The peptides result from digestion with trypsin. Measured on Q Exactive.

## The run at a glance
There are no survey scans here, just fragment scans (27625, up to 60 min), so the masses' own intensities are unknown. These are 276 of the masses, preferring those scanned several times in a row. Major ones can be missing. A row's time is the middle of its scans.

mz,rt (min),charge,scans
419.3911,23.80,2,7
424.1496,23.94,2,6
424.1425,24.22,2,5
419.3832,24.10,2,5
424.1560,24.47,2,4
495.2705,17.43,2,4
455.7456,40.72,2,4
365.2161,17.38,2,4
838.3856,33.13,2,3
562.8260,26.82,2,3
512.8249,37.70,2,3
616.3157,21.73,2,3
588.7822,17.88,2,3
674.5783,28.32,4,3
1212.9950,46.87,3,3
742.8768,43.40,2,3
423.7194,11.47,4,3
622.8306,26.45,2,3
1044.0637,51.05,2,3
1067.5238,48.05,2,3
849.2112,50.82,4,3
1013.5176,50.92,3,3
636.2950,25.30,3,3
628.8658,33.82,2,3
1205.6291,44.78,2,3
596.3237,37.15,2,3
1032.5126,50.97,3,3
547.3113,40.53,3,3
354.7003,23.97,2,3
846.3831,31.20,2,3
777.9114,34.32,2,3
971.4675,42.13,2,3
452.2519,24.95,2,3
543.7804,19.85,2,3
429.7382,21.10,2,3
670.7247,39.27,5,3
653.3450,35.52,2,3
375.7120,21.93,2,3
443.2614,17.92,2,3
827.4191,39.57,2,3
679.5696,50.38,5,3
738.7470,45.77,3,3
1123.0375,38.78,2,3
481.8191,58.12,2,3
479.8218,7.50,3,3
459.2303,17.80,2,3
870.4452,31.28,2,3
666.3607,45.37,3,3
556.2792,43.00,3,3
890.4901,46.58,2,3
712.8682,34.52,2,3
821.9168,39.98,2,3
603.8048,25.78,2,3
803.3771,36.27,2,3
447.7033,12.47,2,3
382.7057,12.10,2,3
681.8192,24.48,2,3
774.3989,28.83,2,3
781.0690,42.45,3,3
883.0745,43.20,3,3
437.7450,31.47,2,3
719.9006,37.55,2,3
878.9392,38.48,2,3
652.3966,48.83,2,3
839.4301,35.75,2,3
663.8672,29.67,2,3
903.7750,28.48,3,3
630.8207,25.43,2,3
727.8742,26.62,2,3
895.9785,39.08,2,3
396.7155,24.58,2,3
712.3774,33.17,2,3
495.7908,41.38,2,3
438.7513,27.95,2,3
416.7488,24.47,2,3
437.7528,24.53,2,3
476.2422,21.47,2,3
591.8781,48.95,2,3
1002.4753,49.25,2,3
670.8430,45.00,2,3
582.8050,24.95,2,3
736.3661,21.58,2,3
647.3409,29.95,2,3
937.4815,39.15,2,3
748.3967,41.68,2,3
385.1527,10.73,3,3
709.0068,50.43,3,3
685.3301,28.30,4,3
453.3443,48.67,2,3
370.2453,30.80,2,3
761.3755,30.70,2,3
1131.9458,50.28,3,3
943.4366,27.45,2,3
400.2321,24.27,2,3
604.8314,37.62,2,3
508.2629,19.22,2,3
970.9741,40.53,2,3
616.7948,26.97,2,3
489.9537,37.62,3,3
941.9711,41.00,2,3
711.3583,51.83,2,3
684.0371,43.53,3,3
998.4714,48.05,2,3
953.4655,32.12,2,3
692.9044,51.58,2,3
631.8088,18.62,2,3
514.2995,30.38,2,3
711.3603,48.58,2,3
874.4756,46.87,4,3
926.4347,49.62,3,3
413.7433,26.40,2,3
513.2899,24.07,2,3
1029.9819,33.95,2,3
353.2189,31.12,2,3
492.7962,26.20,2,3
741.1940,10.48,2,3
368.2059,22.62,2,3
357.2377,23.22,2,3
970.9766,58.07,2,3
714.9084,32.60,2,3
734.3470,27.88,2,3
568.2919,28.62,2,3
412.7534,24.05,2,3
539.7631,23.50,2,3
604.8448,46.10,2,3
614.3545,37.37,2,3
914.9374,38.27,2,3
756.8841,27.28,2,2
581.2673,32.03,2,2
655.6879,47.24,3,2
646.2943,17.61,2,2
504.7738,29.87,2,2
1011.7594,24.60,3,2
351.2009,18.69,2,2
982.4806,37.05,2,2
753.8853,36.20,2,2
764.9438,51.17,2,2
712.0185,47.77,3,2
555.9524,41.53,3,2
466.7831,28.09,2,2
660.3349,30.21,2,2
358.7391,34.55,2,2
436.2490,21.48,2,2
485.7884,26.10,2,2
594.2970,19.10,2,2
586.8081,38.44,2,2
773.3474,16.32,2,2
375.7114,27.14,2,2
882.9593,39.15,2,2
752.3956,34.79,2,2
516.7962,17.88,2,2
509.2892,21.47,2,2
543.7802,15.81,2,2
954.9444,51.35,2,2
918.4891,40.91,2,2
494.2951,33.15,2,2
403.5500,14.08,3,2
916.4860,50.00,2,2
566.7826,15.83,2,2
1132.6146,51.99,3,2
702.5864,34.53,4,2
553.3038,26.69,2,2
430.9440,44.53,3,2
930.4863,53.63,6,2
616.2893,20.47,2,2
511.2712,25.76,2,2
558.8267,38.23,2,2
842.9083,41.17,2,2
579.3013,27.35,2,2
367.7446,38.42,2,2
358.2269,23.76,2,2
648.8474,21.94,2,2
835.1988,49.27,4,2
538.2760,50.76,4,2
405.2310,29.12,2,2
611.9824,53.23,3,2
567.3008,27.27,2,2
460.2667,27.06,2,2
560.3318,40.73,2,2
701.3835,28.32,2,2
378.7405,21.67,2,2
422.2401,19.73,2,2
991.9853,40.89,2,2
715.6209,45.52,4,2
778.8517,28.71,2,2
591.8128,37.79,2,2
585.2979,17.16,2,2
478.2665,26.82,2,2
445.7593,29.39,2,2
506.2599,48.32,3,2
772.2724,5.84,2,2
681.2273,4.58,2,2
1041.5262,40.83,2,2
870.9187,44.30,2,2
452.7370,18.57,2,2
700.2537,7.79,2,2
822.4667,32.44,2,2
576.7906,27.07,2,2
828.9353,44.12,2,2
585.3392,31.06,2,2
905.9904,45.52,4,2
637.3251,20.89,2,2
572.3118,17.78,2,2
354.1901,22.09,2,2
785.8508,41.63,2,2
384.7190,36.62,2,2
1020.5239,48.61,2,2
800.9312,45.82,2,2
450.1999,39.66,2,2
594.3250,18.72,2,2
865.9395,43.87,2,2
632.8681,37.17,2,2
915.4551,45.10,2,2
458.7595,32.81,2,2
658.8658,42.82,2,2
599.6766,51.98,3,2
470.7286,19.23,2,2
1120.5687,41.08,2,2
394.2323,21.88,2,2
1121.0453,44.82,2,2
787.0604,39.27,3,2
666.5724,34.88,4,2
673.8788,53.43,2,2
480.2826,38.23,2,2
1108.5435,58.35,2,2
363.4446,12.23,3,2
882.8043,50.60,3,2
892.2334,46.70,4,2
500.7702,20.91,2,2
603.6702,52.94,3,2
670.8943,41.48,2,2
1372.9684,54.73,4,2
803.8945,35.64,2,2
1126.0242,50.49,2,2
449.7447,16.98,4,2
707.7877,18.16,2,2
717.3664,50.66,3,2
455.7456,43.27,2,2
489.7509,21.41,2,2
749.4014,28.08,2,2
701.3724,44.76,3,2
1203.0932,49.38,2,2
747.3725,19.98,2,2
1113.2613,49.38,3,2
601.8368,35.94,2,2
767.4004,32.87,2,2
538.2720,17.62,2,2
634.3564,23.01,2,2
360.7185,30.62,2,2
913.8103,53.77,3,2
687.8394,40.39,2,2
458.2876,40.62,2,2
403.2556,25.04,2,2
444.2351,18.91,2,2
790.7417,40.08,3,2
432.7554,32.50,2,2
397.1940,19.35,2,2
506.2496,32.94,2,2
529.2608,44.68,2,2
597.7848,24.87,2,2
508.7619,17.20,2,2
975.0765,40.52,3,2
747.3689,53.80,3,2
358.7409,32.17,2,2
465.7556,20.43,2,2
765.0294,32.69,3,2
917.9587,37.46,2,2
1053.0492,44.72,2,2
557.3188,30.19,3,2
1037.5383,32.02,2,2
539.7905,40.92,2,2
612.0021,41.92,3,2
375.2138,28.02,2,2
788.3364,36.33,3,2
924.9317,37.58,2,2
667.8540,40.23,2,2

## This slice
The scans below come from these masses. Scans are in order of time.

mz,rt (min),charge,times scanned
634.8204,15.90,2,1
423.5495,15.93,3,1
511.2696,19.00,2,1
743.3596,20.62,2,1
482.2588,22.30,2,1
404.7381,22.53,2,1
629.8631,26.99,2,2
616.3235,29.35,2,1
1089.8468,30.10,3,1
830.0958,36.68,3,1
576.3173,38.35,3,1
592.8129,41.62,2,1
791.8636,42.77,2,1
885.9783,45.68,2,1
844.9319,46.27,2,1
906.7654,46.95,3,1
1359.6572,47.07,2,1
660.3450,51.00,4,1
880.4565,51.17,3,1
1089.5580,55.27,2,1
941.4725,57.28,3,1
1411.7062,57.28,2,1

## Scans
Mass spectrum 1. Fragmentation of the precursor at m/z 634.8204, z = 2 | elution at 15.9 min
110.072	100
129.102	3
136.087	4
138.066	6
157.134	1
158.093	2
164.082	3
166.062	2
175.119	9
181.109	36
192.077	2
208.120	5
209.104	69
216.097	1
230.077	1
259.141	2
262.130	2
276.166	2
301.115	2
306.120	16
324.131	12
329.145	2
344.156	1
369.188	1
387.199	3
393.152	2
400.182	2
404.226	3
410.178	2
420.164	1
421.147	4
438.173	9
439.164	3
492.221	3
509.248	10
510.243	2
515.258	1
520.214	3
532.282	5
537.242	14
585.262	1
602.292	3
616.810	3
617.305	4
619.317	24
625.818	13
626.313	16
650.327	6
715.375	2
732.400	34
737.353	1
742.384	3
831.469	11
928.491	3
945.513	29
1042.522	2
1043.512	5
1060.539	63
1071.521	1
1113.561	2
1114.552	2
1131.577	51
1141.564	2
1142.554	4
Potential peptides:
* HADNVISQQTR 99%
Fragment annotation: 110.072 immonium H, 209.104 b2, 1060.539 y9, 1131.577 y10, 181.109 a2, 732.400 y6, 945.513 y8, 619.317 y5, 626.313 prec-17^2+, 306.120 b3-18, 537.242 b5, 625.818 prec-18^2+, 324.131 b3, 831.469 y7, 509.248 a5, 175.119 y1, 438.173 b4, 650.327 b6, 1043.512 y9-17, 532.282 y4, 421.147 b4-17, 520.214 b5-17, 404.226 y3, 602.292 y5-17, 387.199 y3-17, 928.491 y8-17, 276.166 y2, 1114.552 y10-17, 301.115 internal ADN, 715.375 y6-17, 400.182 internal ADNV, 1042.522 y9-18, 329.145 internal DNV, 259.141 y2-17, 158.093 y1-17, 410.178 a4, 1113.561 y10-18, 230.077 internal DN, 344.156 internal SQQ, 216.097 internal SQ, 515.258 y4-17, 737.353 b7, 420.164 b4-18

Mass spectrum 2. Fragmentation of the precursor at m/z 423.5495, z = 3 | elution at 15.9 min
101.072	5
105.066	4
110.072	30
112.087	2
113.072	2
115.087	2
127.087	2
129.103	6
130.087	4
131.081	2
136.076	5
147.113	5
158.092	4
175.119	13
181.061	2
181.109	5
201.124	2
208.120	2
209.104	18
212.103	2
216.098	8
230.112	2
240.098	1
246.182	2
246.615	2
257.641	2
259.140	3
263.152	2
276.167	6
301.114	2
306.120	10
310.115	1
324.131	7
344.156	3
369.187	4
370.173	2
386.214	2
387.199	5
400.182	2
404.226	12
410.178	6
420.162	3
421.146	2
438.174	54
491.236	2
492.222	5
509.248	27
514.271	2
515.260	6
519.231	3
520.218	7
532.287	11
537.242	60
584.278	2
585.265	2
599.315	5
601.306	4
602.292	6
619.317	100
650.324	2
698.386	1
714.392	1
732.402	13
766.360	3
Same neutral mass as scan 1, in a different charge state and at about the same time. Recurring here: scan 1's b5, b6, y1, y2, y3, y4, y5 and y6.
Potential peptides:
* HADNVISQQTR 99%
Fragment annotation: 619.317 y5, 537.242 b5, 438.174 b4, 110.072 immonium H, 509.248 a5, 209.104 b2, 175.119 y1, 732.402 y6, 404.226 y3, 532.287 y4, 306.120 b3-18, 216.098 internal SQ, 324.131 b3, 520.218 b5-17, 602.292 y5-17, 515.260 y4-17, 410.178 a4, 276.167 y2, 101.072 immonium Q, 387.199 y3-17, 181.109 a2, 158.092 y1-17, 601.306 y5-18, 369.187 b7^2+, 519.231 b5-18, 259.140 y2-17, 420.162 b4-18, 344.156 internal SQQ, 212.103 internal QT-18, 650.324 b6, 400.182 internal ADNV, 514.271 y4-18, 421.146 b4-17, 230.112 internal QT, 301.114 internal ADN, 201.124 internal IS, 112.087 immonium R-17, 386.214 y3-18, 257.641 y4-18^2+, 714.392 y6-18

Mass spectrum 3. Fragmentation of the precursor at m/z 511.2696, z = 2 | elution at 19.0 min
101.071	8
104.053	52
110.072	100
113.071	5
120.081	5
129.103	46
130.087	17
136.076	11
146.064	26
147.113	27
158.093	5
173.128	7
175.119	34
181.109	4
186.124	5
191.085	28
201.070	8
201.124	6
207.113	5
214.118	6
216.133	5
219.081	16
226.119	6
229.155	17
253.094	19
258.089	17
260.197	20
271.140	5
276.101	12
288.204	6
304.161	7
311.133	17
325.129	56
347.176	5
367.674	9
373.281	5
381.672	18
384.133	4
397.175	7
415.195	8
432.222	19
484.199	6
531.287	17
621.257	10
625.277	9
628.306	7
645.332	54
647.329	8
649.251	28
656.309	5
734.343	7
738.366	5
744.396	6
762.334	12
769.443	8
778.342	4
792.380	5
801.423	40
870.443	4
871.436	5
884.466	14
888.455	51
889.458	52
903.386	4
Potential peptides:
* HDMQHLLK 99%
Fragment annotation: 110.072 immonium H, 325.129 b5^2+, 104.053 immonium M, 129.103 y1-18, 649.251 b5, 147.113 y1, 260.197 y2, 253.094 b2, 381.672 b6^2+, 130.087 y1-17, 884.466 y7, 762.334 b6, 621.257 a5, 769.443 y6, 101.071 immonium Q, 734.343 a6, 373.281 y3, 384.133 b3
Likely interfering peptide: MSGVNVQER (2+), giving 175.119 y1, 219.081 b2, 276.101 b3, 304.161 y2, 432.222 y3, 531.287 y4, 645.332 y5, 744.396 y6, 801.423 y7, 888.455 y8

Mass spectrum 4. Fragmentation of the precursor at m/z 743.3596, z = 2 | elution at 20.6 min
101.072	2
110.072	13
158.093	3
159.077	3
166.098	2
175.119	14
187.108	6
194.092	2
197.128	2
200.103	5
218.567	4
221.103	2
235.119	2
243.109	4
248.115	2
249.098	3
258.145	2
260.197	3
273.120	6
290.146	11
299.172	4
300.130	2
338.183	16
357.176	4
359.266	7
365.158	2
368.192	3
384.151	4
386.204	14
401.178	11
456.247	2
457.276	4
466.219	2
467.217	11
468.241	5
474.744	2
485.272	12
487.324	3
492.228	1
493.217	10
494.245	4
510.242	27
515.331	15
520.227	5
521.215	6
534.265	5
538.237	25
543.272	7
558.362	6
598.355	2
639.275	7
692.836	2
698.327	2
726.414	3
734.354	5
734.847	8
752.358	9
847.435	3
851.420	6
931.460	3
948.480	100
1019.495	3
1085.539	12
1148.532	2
Potential peptides:
* TGNQHPVLGDEYR 99%
Fragment annotation: 948.480 y8, 510.242 a5, 538.237 b5, 338.183 y2, 175.119 y1, 110.072 immonium H, 1085.539 y9, 401.178 b4, 752.358 y6, 734.847 prec-17^2+, 639.275 y5, 543.272 y9^2+, 273.120 b3, 521.215 b5-17, 851.420 y7, 520.227 b5-18, 734.354 b7, 534.265 y9-18^2+, 243.109 internal NQ, 384.151 b4-17, 931.460 y8-17, 159.077 b2, 158.093 y1-17, 1019.495 b10, 847.435 b8, 101.072 immonium Q, 197.128 internal PV, 474.744 y8^2+, 692.836 y12^2+, 1148.532 b11, 235.119 internal HP, 300.130 internal GNQ

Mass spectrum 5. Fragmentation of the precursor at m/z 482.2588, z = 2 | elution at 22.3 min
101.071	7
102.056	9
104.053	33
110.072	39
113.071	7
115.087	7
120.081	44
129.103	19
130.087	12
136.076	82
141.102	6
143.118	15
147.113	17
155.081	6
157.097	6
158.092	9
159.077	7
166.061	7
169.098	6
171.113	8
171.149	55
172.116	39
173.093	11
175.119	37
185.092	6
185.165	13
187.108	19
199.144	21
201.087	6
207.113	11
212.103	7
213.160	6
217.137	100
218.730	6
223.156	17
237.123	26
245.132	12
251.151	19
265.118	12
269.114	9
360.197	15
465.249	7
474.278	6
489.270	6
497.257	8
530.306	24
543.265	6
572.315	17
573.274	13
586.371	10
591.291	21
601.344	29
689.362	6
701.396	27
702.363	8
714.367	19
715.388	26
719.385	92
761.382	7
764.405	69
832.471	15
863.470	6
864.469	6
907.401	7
Potential peptides:
* MIFGRPDK 85%
* other 15%
Fragment annotation: 217.137 a2, 719.385 y6, 120.081 immonium F, 104.053 immonium M, 129.103 y1-18, 572.315 y5, 147.113 y1, 832.471 y7, 360.197 y6^2+, 130.087 y1-17, 245.132 b2
Likely interfering peptide: VVYAGNALR (2+), giving 175.119 y1, 199.144 b2, 530.306 y5, 601.344 y6, 764.405 y7, 863.470 y8

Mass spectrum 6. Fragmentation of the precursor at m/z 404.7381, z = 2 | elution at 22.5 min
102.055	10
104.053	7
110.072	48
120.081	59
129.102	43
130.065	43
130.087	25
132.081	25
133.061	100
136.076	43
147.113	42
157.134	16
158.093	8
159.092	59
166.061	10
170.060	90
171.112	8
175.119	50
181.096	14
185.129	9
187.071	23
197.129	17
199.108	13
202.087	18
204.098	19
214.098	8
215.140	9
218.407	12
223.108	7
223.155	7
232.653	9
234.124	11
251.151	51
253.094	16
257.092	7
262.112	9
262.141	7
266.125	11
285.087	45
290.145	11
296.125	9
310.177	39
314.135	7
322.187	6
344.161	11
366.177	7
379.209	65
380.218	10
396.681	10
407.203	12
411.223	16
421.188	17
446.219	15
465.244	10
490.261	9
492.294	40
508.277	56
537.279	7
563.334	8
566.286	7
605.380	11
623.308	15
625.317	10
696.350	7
Potential peptides:
* LHQLLAN 98%
Fragment annotation: 133.061 y1, 379.209 b3, 251.151 b2, 110.072 immonium H, 492.294 b4, 187.071 y2-17, 204.098 y2, 605.380 b5, 223.155 a2

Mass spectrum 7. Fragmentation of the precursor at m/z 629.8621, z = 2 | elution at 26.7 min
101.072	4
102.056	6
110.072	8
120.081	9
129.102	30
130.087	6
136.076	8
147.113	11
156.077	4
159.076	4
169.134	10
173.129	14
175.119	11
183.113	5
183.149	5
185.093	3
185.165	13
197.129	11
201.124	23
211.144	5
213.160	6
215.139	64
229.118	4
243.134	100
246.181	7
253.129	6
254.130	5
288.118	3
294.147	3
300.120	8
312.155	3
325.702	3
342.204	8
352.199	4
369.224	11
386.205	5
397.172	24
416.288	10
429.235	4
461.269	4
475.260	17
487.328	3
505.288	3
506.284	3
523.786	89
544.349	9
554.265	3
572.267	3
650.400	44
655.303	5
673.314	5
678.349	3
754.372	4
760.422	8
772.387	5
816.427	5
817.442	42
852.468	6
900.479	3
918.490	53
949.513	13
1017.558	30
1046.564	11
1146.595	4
Potential peptides:
* IVPPSDPALPPR 99%
Fragment annotation: 523.786 y10^2+, 650.400 y6, 397.172 internal PPSD, 475.260 y9^2+, 949.513 y9, 185.165 a2, 1046.564 y10, 175.119 y1, 369.224 y3, 300.120 internal PSD, 213.160 b2, 352.199 y3-17, 325.702 y6^2+
Likely interfering peptide: LEVTGESGAGLVK (2+), giving 147.113 y1, 243.134 b2, 246.181 y2, 342.204 b3, 416.288 y4, 487.328 y5, 544.349 y6, 760.422 y8, 817.442 y9, 918.490 y10, 1017.558 y11, 1146.595 y12

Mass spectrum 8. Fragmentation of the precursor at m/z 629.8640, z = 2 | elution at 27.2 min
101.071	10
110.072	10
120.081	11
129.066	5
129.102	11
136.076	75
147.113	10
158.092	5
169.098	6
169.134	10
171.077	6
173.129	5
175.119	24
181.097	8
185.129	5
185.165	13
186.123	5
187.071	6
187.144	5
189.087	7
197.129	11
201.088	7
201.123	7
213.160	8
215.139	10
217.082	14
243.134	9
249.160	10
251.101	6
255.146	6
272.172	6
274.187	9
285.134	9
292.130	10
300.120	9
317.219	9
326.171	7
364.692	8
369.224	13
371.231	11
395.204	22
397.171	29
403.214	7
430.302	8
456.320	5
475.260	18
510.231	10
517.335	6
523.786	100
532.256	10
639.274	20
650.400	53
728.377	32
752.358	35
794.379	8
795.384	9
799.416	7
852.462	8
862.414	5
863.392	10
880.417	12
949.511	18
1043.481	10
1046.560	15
The same precursor as scan 7. Recurring here: scan 7's b2, y1, y3, y6, y9, y9^2+, y10 and y10^2+.
Potential peptides:
* IVPPSDPALPPR 99%
Fragment annotation: 523.786 y10^2+, 650.400 y6, 397.171 internal PPSD, 175.119 y1, 475.260 y9^2+, 949.511 y9, 1046.560 y10, 369.224 y3, 185.165 a2, 300.120 internal PSD, 213.160 b2, 852.462 y8, 255.146 y2-17, 272.172 y2, 158.092 y1-17

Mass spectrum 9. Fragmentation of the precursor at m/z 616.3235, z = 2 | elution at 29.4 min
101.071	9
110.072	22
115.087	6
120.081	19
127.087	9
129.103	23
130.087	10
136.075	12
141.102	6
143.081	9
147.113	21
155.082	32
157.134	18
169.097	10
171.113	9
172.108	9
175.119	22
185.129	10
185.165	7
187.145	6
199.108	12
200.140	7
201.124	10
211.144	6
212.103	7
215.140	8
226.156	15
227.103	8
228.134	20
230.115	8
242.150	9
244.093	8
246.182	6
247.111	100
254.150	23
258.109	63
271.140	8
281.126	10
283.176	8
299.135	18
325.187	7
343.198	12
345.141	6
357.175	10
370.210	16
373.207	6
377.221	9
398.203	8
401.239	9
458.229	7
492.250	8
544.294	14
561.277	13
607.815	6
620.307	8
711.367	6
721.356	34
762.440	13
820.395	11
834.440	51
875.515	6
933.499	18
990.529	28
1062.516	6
Potential peptides: not identified

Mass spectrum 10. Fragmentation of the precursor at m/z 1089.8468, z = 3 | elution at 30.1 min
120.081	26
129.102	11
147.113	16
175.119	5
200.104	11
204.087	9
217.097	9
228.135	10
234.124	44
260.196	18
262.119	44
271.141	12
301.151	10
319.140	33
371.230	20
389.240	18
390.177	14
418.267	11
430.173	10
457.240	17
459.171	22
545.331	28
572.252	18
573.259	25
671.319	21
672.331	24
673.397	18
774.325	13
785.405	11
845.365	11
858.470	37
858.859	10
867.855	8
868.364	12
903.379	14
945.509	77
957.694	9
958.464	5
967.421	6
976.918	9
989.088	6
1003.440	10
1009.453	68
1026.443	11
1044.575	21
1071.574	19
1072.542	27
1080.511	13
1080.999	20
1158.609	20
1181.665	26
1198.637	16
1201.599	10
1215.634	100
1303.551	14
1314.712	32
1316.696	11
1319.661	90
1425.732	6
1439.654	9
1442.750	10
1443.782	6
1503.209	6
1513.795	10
Potential peptides:
* NFGAGFGGGTHNGESSSSTAQVGNVSGQQGVELK at M+2 85%
* NFGAGFGGGTHN[Deamidated]GESSSSTAQVGNVSGQQGVELK at M+1 10%
A deamidated peptide is hard to tell from a heavier isotope of the unmodified one.
Fragment annotation for the first candidate: 1215.634 y12, 945.509 y9, 234.124 a2, 262.119 b2, 858.470 y8, 319.140 b3, 1314.712 y13, 545.331 y5, 120.081 immonium F, 1044.575 y10, 371.230 y3-18, 1158.609 y11, 673.397 y6, 389.240 y3, 260.196 y2, 147.113 y1, 1303.551 b14, 390.177 b4, 903.379 b20-18^2+, 271.141 internal VGN, 868.364 b19-17^2+, 200.104 internal AQ, 129.102 y1-18, 1442.750 y14, 1003.440 b11, 430.173 b5-17, 301.151 internal TAQ, 1513.795 y15, 228.135 internal QV, 867.855 b19-18^2+, 1425.732 y14-17, 967.421 b21-18^2+

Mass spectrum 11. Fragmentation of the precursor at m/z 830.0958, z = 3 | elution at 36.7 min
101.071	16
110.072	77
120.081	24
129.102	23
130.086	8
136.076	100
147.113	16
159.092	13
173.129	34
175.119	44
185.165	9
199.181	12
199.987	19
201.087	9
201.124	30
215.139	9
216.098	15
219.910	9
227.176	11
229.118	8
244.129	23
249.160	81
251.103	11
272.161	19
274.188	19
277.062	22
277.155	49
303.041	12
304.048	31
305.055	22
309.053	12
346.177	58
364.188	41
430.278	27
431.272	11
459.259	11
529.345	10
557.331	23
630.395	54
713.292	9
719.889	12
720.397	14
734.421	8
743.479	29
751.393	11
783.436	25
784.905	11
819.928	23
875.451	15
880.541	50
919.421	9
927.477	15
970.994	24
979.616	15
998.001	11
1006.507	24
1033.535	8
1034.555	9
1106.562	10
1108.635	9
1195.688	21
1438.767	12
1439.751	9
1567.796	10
Potential peptides:
* LYSIASSQAENESEVHITVGVVR 99%
Fragment annotation: 136.076 immonium Y, 249.160 a2, 110.072 immonium H, 346.177 b3-18, 630.395 y6, 880.541 y8, 277.155 b2, 175.119 y1, 364.188 b3, 173.129 internal SI-28, 201.124 internal SI, 743.479 y7, 430.278 y4, 970.994 y18^2+, 1006.507 y19^2+, 819.928 y15^2+, 1195.688 y11, 274.188 y2, 272.161 internal SIA, 101.071 immonium Q, 216.098 internal SQ, 979.616 y9, 875.451 y16-17^2+, 927.477 y17^2+, 720.397 y13^2+ isotope, 719.889 y13^2+, 1438.767 y13, 998.001 y19-17^2+, 251.103 internal YS, 459.259 b4-18, 1106.562 y21^2+, 529.345 y5, 1567.796 y14, 201.087 internal AE, 215.139 internal IT, 229.118 internal EV

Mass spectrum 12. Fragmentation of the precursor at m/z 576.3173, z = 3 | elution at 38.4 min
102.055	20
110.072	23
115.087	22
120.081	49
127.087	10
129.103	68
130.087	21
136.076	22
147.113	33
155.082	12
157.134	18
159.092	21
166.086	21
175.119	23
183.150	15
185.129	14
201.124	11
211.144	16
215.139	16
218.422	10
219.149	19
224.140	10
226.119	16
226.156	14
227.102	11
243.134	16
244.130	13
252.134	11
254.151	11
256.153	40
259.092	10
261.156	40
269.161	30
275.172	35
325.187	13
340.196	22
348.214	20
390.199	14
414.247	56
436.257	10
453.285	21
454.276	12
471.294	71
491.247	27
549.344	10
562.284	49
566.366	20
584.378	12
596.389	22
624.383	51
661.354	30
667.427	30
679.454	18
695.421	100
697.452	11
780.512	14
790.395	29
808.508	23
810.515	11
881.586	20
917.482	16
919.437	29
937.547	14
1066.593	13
Potential peptides:
* RGSLPIALEEVATDGAK 99%
Fragment annotation: 695.421 b7, 129.103 y1-18, 414.247 b4, 624.383 b6, 562.284 y6, 256.153 b5^2+, 275.172 y3, 147.113 y1, 667.427 a7, 661.354 y7, 790.395 y8, 919.437 y9, 491.247 y5, 808.508 b8, 596.389 a6, 130.087 y1-17, 102.055 immonium E, 348.214 b7^2+, 390.199 y4, 937.547 b9, 780.512 a8, 1066.593 b10, 201.124 y2-17

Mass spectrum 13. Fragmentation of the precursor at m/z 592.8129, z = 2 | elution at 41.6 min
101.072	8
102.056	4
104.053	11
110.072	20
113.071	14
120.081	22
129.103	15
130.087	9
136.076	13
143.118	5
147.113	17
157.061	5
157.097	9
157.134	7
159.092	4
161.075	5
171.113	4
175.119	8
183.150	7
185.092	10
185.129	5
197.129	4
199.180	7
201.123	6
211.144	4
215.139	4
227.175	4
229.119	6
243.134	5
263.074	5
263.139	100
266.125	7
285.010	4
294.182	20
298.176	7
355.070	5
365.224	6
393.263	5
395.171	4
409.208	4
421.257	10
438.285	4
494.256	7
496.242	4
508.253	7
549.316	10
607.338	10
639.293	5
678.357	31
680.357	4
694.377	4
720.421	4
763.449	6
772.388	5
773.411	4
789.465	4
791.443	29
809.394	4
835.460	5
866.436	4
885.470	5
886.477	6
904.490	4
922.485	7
Potential peptides:
* AIVHQELMPF 99%
Fragment annotation: 263.139 y2, 678.357 b6, 791.443 b7, 120.081 immonium F, 110.072 immonium H, 104.053 immonium M, 549.316 b5, 421.257 b4, 101.072 immonium Q, 922.485 b8, 157.134 a2, 508.253 internal HQEL, 266.125 internal HQ, 763.449 a7, 243.134 internal EL, 185.129 b2, 393.263 a4, 215.139 internal EL-28, 395.171 internal HQE, 102.056 immonium E

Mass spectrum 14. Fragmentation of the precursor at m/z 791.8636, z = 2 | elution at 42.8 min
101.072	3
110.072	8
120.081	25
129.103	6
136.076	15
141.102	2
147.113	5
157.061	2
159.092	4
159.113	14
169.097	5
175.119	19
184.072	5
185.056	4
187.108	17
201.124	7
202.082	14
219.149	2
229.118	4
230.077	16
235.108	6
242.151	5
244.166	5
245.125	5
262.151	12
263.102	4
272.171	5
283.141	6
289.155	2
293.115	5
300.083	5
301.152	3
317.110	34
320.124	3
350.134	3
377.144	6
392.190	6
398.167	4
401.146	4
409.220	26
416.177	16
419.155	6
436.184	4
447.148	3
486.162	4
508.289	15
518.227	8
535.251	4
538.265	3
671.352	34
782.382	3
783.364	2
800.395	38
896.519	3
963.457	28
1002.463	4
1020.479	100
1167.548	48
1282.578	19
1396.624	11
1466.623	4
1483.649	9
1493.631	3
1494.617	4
Potential peptides:
* VSNDFGYEYVFSR 99%
Fragment annotation: 1020.479 y8, 1167.548 y9, 800.395 y6, 317.110 internal SND, 671.352 y5, 963.457 y7, 409.220 y3, 120.081 immonium F, 1282.578 y10, 175.119 y1, 187.108 b2, 416.177 b4, 230.077 internal ND, 508.289 y4, 136.076 immonium Y, 202.082 internal SN, 159.113 a2, 262.151 y2, 1396.624 y11, 1483.649 y12, 377.144 internal NDF, 235.108 internal FS, 392.190 y3-17, 283.141 b3-18, 293.115 internal YE, 245.125 y2-17, 169.097 b2-18, 184.072 internal SN-18, 263.102 internal DF, 1466.623 y12-17, 398.167 b4-18, 1002.463 y8-18, 301.152 b3, 782.382 y6-18, 350.134 internal GYE, 320.124 internal DFG

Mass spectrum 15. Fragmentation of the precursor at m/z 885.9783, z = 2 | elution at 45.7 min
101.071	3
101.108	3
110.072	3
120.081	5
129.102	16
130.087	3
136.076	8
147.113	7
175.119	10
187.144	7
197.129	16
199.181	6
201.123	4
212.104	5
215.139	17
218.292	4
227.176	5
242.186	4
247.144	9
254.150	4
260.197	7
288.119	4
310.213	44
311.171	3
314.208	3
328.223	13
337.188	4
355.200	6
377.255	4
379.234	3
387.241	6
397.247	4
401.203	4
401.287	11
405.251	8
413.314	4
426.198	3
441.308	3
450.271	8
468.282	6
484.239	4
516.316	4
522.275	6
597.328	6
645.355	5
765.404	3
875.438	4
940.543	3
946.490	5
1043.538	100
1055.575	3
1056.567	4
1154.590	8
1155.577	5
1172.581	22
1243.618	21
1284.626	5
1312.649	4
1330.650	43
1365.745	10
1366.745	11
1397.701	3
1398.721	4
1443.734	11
Potential peptides:
* LTLLSAEPATEEDLLR 99%
Fragment annotation: 1043.538 y9, 310.213 b3-18, 1330.650 y12, 1172.581 y10, 1243.618 y11, 215.139 b2, 197.129 b2-18, 328.223 b3, 401.287 y3, 1443.734 y13, 175.119 y1, 187.144 a2, 522.275 y9^2+, 199.181 internal LL-28, 946.490 y8, 227.176 internal LL, 645.355 y5, 401.203 internal LSAE, 201.123 internal LS, 288.119 internal SAE, 413.314 a4, 1312.649 y12-18, 516.316 y4, 314.208 internal LLS, 441.308 b4
Likely interfering peptide: KLYPNVDFYSGIILK (2+), giving 147.113 y1, 242.186 b2, 260.197 y2, 405.251 b3, 1055.575 y9, 1284.626 b11, 1365.745 y12

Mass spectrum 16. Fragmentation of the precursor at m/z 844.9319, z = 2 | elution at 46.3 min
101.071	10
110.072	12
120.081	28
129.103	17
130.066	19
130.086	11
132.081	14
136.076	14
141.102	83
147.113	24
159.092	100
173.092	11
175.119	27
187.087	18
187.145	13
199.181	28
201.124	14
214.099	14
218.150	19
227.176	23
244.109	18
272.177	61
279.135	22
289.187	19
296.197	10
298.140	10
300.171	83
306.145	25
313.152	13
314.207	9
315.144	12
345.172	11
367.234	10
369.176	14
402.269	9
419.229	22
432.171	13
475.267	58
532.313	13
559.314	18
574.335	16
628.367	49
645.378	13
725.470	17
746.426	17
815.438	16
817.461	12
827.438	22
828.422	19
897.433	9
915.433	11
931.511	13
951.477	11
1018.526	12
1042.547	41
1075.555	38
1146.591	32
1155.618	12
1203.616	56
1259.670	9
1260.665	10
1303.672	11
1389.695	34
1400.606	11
Potential peptides:
* IWWGAGSNATAVWAAK 99%
Fragment annotation: 159.092 immonium W, 300.171 b2, 272.177 a2, 475.267 y4, 1203.616 y13, 1075.555 y11, 1389.695 y14, 1146.591 y12, 147.113 y1, 289.187 y3, 218.150 y2, 244.109 internal WG, 746.426 y7, 129.103 y1-18, 574.335 y5, 201.124 y2-17, 645.378 y6, 817.461 y8, 315.144 internal WGA, 1018.526 y10, 173.092 internal AT, 130.086 y1-17
Likely interfering peptide: ILSAFIGEEVPEAALK (2+), giving 227.176 b2, 314.207 b3, 402.269 y4, 532.313 b5, 628.367 y6, 1042.547 y10

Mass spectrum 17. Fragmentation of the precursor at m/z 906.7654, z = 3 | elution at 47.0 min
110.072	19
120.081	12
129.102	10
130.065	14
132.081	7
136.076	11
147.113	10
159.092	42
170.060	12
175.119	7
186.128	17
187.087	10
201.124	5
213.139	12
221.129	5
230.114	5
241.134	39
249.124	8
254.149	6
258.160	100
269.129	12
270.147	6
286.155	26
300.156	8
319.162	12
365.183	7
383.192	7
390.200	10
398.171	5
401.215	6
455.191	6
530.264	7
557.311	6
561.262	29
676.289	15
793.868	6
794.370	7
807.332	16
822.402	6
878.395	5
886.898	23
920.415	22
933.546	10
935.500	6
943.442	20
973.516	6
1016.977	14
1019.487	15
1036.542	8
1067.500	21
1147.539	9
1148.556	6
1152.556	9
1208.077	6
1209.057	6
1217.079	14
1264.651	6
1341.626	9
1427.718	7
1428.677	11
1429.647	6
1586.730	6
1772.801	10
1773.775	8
Potential peptides:
* WVEGLTFLGESASGHQVLMDGNAGDK 99%
Fragment annotation: 258.160 a2, 159.092 immonium W, 561.262 y6, 286.155 b2, 886.898 y18^2+, 920.415 y9, 1067.500 y21^2+, 943.442 y19^2+, 110.072 immonium H, 807.332 y8, 676.289 y7, 1019.487 y10, 1016.977 y20^2+, 1217.079 y24^2+, 319.162 y3, 120.081 immonium F, 147.113 y1, 129.102 y1-18, 1772.801 y18, 187.087 y4-17^2+, 390.200 y4, 1147.539 y11, 1152.556 y23^2+, 1341.626 y13, 249.124 internal TF, 300.156 internal EGL, 794.370 y16^2+ isotope, 1586.730 y16, 793.868 y16^2+, 1208.077 y24-18^2+, 878.395 y18-17^2+, 221.129 internal TF-28

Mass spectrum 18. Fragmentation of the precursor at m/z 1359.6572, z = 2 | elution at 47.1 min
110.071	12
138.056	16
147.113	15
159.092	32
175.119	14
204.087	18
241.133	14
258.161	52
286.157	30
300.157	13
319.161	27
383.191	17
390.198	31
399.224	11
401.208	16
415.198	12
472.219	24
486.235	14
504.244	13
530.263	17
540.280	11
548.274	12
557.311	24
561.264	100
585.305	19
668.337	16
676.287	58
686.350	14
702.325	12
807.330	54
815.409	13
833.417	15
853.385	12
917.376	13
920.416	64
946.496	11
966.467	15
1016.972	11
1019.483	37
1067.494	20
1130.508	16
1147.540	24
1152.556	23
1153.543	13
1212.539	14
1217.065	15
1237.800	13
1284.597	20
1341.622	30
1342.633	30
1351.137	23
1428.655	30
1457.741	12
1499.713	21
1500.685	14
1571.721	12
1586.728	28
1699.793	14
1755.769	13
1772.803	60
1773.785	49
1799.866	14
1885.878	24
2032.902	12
Same neutral mass as scan 17, in a different charge state and at about the same time. The peaks in common include that scan's y11, y13, y16, y18, y20^2+, y21^2+, y23^2+ and y24^2+.
Potential peptides:
* WVEGLTFLGESASGHQVLMDGNAGDK 90%
Fragment annotation: 561.264 y6, 920.416 y9, 1772.803 y18, 676.287 y7, 807.330 y8, 258.161 a2, 1019.483 y10, 159.092 immonium W, 390.198 y4, 286.157 b2, 1428.655 y14, 1341.622 y13, 1342.633 y13 isotope, 1586.728 y16, 319.161 y3, 472.219 b4, 1885.878 y19, 557.311 a5, 1147.540 y11, 1152.556 y23^2+, 1351.137 prec-17^2+, 1499.713 y15, 1284.597 y12, 1067.494 y21^2+, 585.305 b5, 668.337 b6-18, 1130.508 y11-17, 833.417 b7, 1217.065 y24^2+, 147.113 y1, 686.350 b6, 486.235 y5-18, 1699.793 b16, 815.409 b7-18, 300.157 internal EGL, 1755.769 y18-17, 504.244 y5, 110.071 immonium H, 2032.902 y20, 415.198 b3, 1571.721 b15, 946.496 b8, 1016.972 y20^2+, 399.224 internal VEGL

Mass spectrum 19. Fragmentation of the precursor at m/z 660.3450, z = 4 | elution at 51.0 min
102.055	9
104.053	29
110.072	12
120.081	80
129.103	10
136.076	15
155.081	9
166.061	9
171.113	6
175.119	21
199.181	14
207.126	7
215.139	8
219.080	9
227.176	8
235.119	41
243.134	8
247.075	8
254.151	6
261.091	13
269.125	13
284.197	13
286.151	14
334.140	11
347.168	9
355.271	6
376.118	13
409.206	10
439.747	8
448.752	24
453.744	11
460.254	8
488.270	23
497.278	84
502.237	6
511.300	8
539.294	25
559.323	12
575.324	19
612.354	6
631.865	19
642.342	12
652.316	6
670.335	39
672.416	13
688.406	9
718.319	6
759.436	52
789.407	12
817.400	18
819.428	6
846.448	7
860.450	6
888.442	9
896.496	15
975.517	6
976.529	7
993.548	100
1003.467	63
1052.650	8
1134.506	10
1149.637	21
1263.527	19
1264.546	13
Potential peptides:
* ERPGVMFADMELIGVPHSIVIGDR 99%
Fragment annotation: 993.548 y9, 497.278 y9^2+, 120.081 immonium F, 1003.467 b9, 759.436 y7, 235.119 internal PH, 670.335 b6, 104.053 immonium M, 539.294 b5, 448.752 y8^2+, 488.270 y9-18^2+, 175.119 y1, 1149.637 y11, 575.324 y11^2+, 631.865 y12^2+, 817.400 b7, 896.496 y8, 199.181 internal LI-28, 286.151 b2, 284.197 internal LIG, 261.091 internal ME, 376.118 internal DME, 269.125 b2-17, 559.323 y5, 789.407 a7, 642.342 a6, 110.072 immonium H, 334.140 internal FAD, 1134.506 b10, 409.206 b7^2+, 219.080 internal DM-28, 155.081 internal PG, 688.406 y13^2+, 888.442 b8, 102.055 a1, 347.168 y3, 247.075 internal DM, 439.747 y8-18^2+, 215.139 internal EL-28, 511.300 a5, 227.176 internal LI, 460.254 y4, 243.134 internal EL, 207.126 internal PH-28, 976.529 y9-17, 502.237 b9^2+, 171.113 internal IG, 254.151 internal PGV, 860.450 a8

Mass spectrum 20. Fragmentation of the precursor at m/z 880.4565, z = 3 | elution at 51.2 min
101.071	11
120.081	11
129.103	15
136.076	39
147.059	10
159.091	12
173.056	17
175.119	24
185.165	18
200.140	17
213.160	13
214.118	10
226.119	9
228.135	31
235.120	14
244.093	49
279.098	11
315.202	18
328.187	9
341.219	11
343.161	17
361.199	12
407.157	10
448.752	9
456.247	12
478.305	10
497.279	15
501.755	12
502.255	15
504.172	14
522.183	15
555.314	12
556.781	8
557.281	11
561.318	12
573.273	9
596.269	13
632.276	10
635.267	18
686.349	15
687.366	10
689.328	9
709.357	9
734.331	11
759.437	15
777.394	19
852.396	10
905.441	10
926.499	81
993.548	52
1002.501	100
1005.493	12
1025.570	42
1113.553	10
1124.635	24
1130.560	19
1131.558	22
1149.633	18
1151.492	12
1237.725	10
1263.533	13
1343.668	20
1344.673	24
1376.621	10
Potential peptides:
* ERPGVMFADMELIGVPHSIVIGDR at M+1 90%
Fragment annotation: 993.548 y9, 175.119 y1, 1149.633 y11, 759.437 y7, 497.279 y9^2+, 1263.533 b11, 120.081 immonium F, 632.276 b11^2+, 1376.621 b12, 448.752 y8^2+, 328.187 y6-17^2+

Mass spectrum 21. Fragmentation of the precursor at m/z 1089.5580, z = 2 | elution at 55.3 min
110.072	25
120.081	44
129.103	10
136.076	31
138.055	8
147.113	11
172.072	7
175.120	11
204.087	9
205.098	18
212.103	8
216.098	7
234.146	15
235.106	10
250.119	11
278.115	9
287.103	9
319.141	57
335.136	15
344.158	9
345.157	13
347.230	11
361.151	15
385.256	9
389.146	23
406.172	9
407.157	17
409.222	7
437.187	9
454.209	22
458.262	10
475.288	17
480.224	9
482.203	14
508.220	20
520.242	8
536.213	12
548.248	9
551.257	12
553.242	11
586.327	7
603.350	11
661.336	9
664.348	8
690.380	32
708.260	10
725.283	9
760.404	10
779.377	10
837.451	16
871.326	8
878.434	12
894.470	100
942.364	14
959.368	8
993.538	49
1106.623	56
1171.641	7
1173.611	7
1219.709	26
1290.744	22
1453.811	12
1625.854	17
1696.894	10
Potential peptides:
* FGNYAGDYAILVGFSQQLSK 90%
Fragment annotation: 894.470 y8, 319.141 b3, 1106.623 y10, 993.538 y9, 120.081 immonium F, 690.380 y6, 136.076 immonium Y, 1219.709 y11, 1290.744 y12, 454.209 a4, 205.098 b2, 1625.854 y15, 407.157 internal YAGD, 475.288 y4, 837.451 y7, 234.146 y2, 335.136 internal GNY, 942.364 b9-17, 482.203 b4, 1453.811 y13, 536.213 b5-17, 347.230 y3, 603.350 y5, 250.119 internal NY-28, 553.242 b5, 147.113 y1, 129.103 y1-18, 235.106 internal YA, 708.260 b7-17, 1696.894 y16, 458.262 y4-17, 406.172 internal GNYA, 278.115 internal NY, 344.158 internal SQQ, 871.326 b8-17, 172.072 internal GN, 216.098 internal SQ

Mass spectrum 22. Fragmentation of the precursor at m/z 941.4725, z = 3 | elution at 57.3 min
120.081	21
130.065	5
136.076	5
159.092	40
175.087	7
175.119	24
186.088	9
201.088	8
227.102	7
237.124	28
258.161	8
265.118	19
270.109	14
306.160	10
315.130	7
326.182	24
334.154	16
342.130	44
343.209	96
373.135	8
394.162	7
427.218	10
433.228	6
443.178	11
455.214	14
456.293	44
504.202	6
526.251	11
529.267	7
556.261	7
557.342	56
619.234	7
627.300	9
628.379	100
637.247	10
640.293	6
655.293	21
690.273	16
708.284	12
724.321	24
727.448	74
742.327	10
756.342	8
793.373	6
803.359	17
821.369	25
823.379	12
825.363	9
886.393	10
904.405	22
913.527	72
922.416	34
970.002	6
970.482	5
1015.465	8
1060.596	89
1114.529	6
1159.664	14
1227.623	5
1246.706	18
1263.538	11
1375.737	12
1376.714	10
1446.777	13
Potential peptides:
* TYEGADALTPEDIAESVFWVATLPAR 99%
Fragment annotation: 628.379 y6, 343.209 y3, 1060.596 y9, 727.448 y7, 913.527 y8, 557.342 y5, 342.130 internal PED, 456.293 y4, 159.092 immonium W, 922.416 b9, 237.124 a2, 821.369 b8, 175.119 y1, 326.182 y3-17, 904.405 b9-18, 120.081 immonium F, 655.293 internal PEDIAE, 265.118 b2, 1246.706 y11, 803.359 b8-18, 334.154 internal FW, 690.273 b7-18, 455.214 internal PEDI, 1159.664 y10, 1446.777 y13, 708.284 b7, 1375.737 y12, 1263.538 b12, 443.178 internal TPED, 526.251 internal PEDIA, 306.160 internal FW-28, 637.247 b6, 201.088 internal AE, 373.135 internal EGAD, 619.234 b6-18, 315.130 internal GADA, 394.162 b3, 227.102 internal PE, 433.228 internal VFW, 793.373 a8, 136.076 immonium Y

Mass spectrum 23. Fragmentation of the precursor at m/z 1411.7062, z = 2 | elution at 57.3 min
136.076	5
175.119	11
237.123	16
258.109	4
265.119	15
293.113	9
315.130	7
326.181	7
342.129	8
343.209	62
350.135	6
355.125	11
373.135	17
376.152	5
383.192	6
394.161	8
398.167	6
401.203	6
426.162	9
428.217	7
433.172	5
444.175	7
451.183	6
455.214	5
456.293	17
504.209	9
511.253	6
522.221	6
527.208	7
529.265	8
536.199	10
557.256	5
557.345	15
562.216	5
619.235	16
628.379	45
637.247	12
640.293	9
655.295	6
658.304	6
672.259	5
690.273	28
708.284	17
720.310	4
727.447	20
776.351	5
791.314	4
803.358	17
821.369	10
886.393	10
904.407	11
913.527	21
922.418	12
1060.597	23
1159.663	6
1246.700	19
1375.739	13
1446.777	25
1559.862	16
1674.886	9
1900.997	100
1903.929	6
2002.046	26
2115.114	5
The same neutral mass as scan 22, in a different charge state and at about the same time. Recurring here: that scan's y6, y7, y8, y9, y10, y11, y12 and y13.
Potential peptides:
* TYEGADALTPEDIAESVFWVATLPAR 99%
Fragment annotation: 1900.997 y17, 343.209 y3, 628.379 y6, 690.273 b7-18, 2002.046 y18, 1446.777 y13, 1060.597 y9, 913.527 y8, 727.447 y7, 1246.700 y11, 708.284 b7, 373.135 internal EGAD, 803.358 b8-18, 456.293 y4, 619.235 b6-18, 1559.862 y14, 237.123 a2, 557.345 y5, 265.119 b2, 1375.739 y12, 637.247 b6, 922.418 b9, 904.407 b9-18, 175.119 y1, 821.369 b8, 293.113 internal YE, 504.209 b5-18, 1674.886 y15, 342.129 internal PED, 394.161 b3, 326.181 y3-17, 315.130 internal GADA, 350.135 internal YEG, 1159.663 y10, 451.183 b4, 401.203 internal DALT, 522.221 b5, 655.295 internal PEDIAE, 2115.114 y19, 376.152 b3-18, 455.214 internal PEDI, 136.076 immonium Y, 433.172 b4-18, 258.109 internal EGA

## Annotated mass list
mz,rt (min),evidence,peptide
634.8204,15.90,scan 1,HADNVISQQTR
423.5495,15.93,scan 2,HADNVISQQTR
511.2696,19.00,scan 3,HDMQHLLK
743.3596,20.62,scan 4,TGNQHPVLGDEYR
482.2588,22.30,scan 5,MIFGRPDK
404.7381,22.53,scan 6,LHQLLAN
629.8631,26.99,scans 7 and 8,IVPPSDPALPPR
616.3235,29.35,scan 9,no label
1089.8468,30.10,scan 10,NFGAGFGGGTHNGESSSSTAQVGNVSGQQGVELK at M+2
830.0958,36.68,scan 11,LYSIASSQAENESEVHITVGVVR
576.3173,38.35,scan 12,RGSLPIALEEVATDGAK
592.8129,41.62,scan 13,AIVHQELMPF
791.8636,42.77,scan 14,VSNDFGYEYVFSR
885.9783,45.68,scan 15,LTLLSAEPATEEDLLR
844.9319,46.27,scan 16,IWWGAGSNATAVWAAK
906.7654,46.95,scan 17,WVEGLTFLGESASGHQVLMDGNAGDK
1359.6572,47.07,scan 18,WVEGLTFLGESASGHQVLMDGNAGDK
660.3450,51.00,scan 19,ERPGVMFADMELIGVPHSIVIGDR
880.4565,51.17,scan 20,ERPGVMFADMELIGVPHSIVIGDR at M+1
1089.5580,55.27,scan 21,FGNYAGDYAILVGFSQQLSK
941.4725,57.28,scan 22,TYEGADALTPEDIAESVFWVATLPAR
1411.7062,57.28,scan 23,TYEGADALTPEDIAESVFWVATLPAR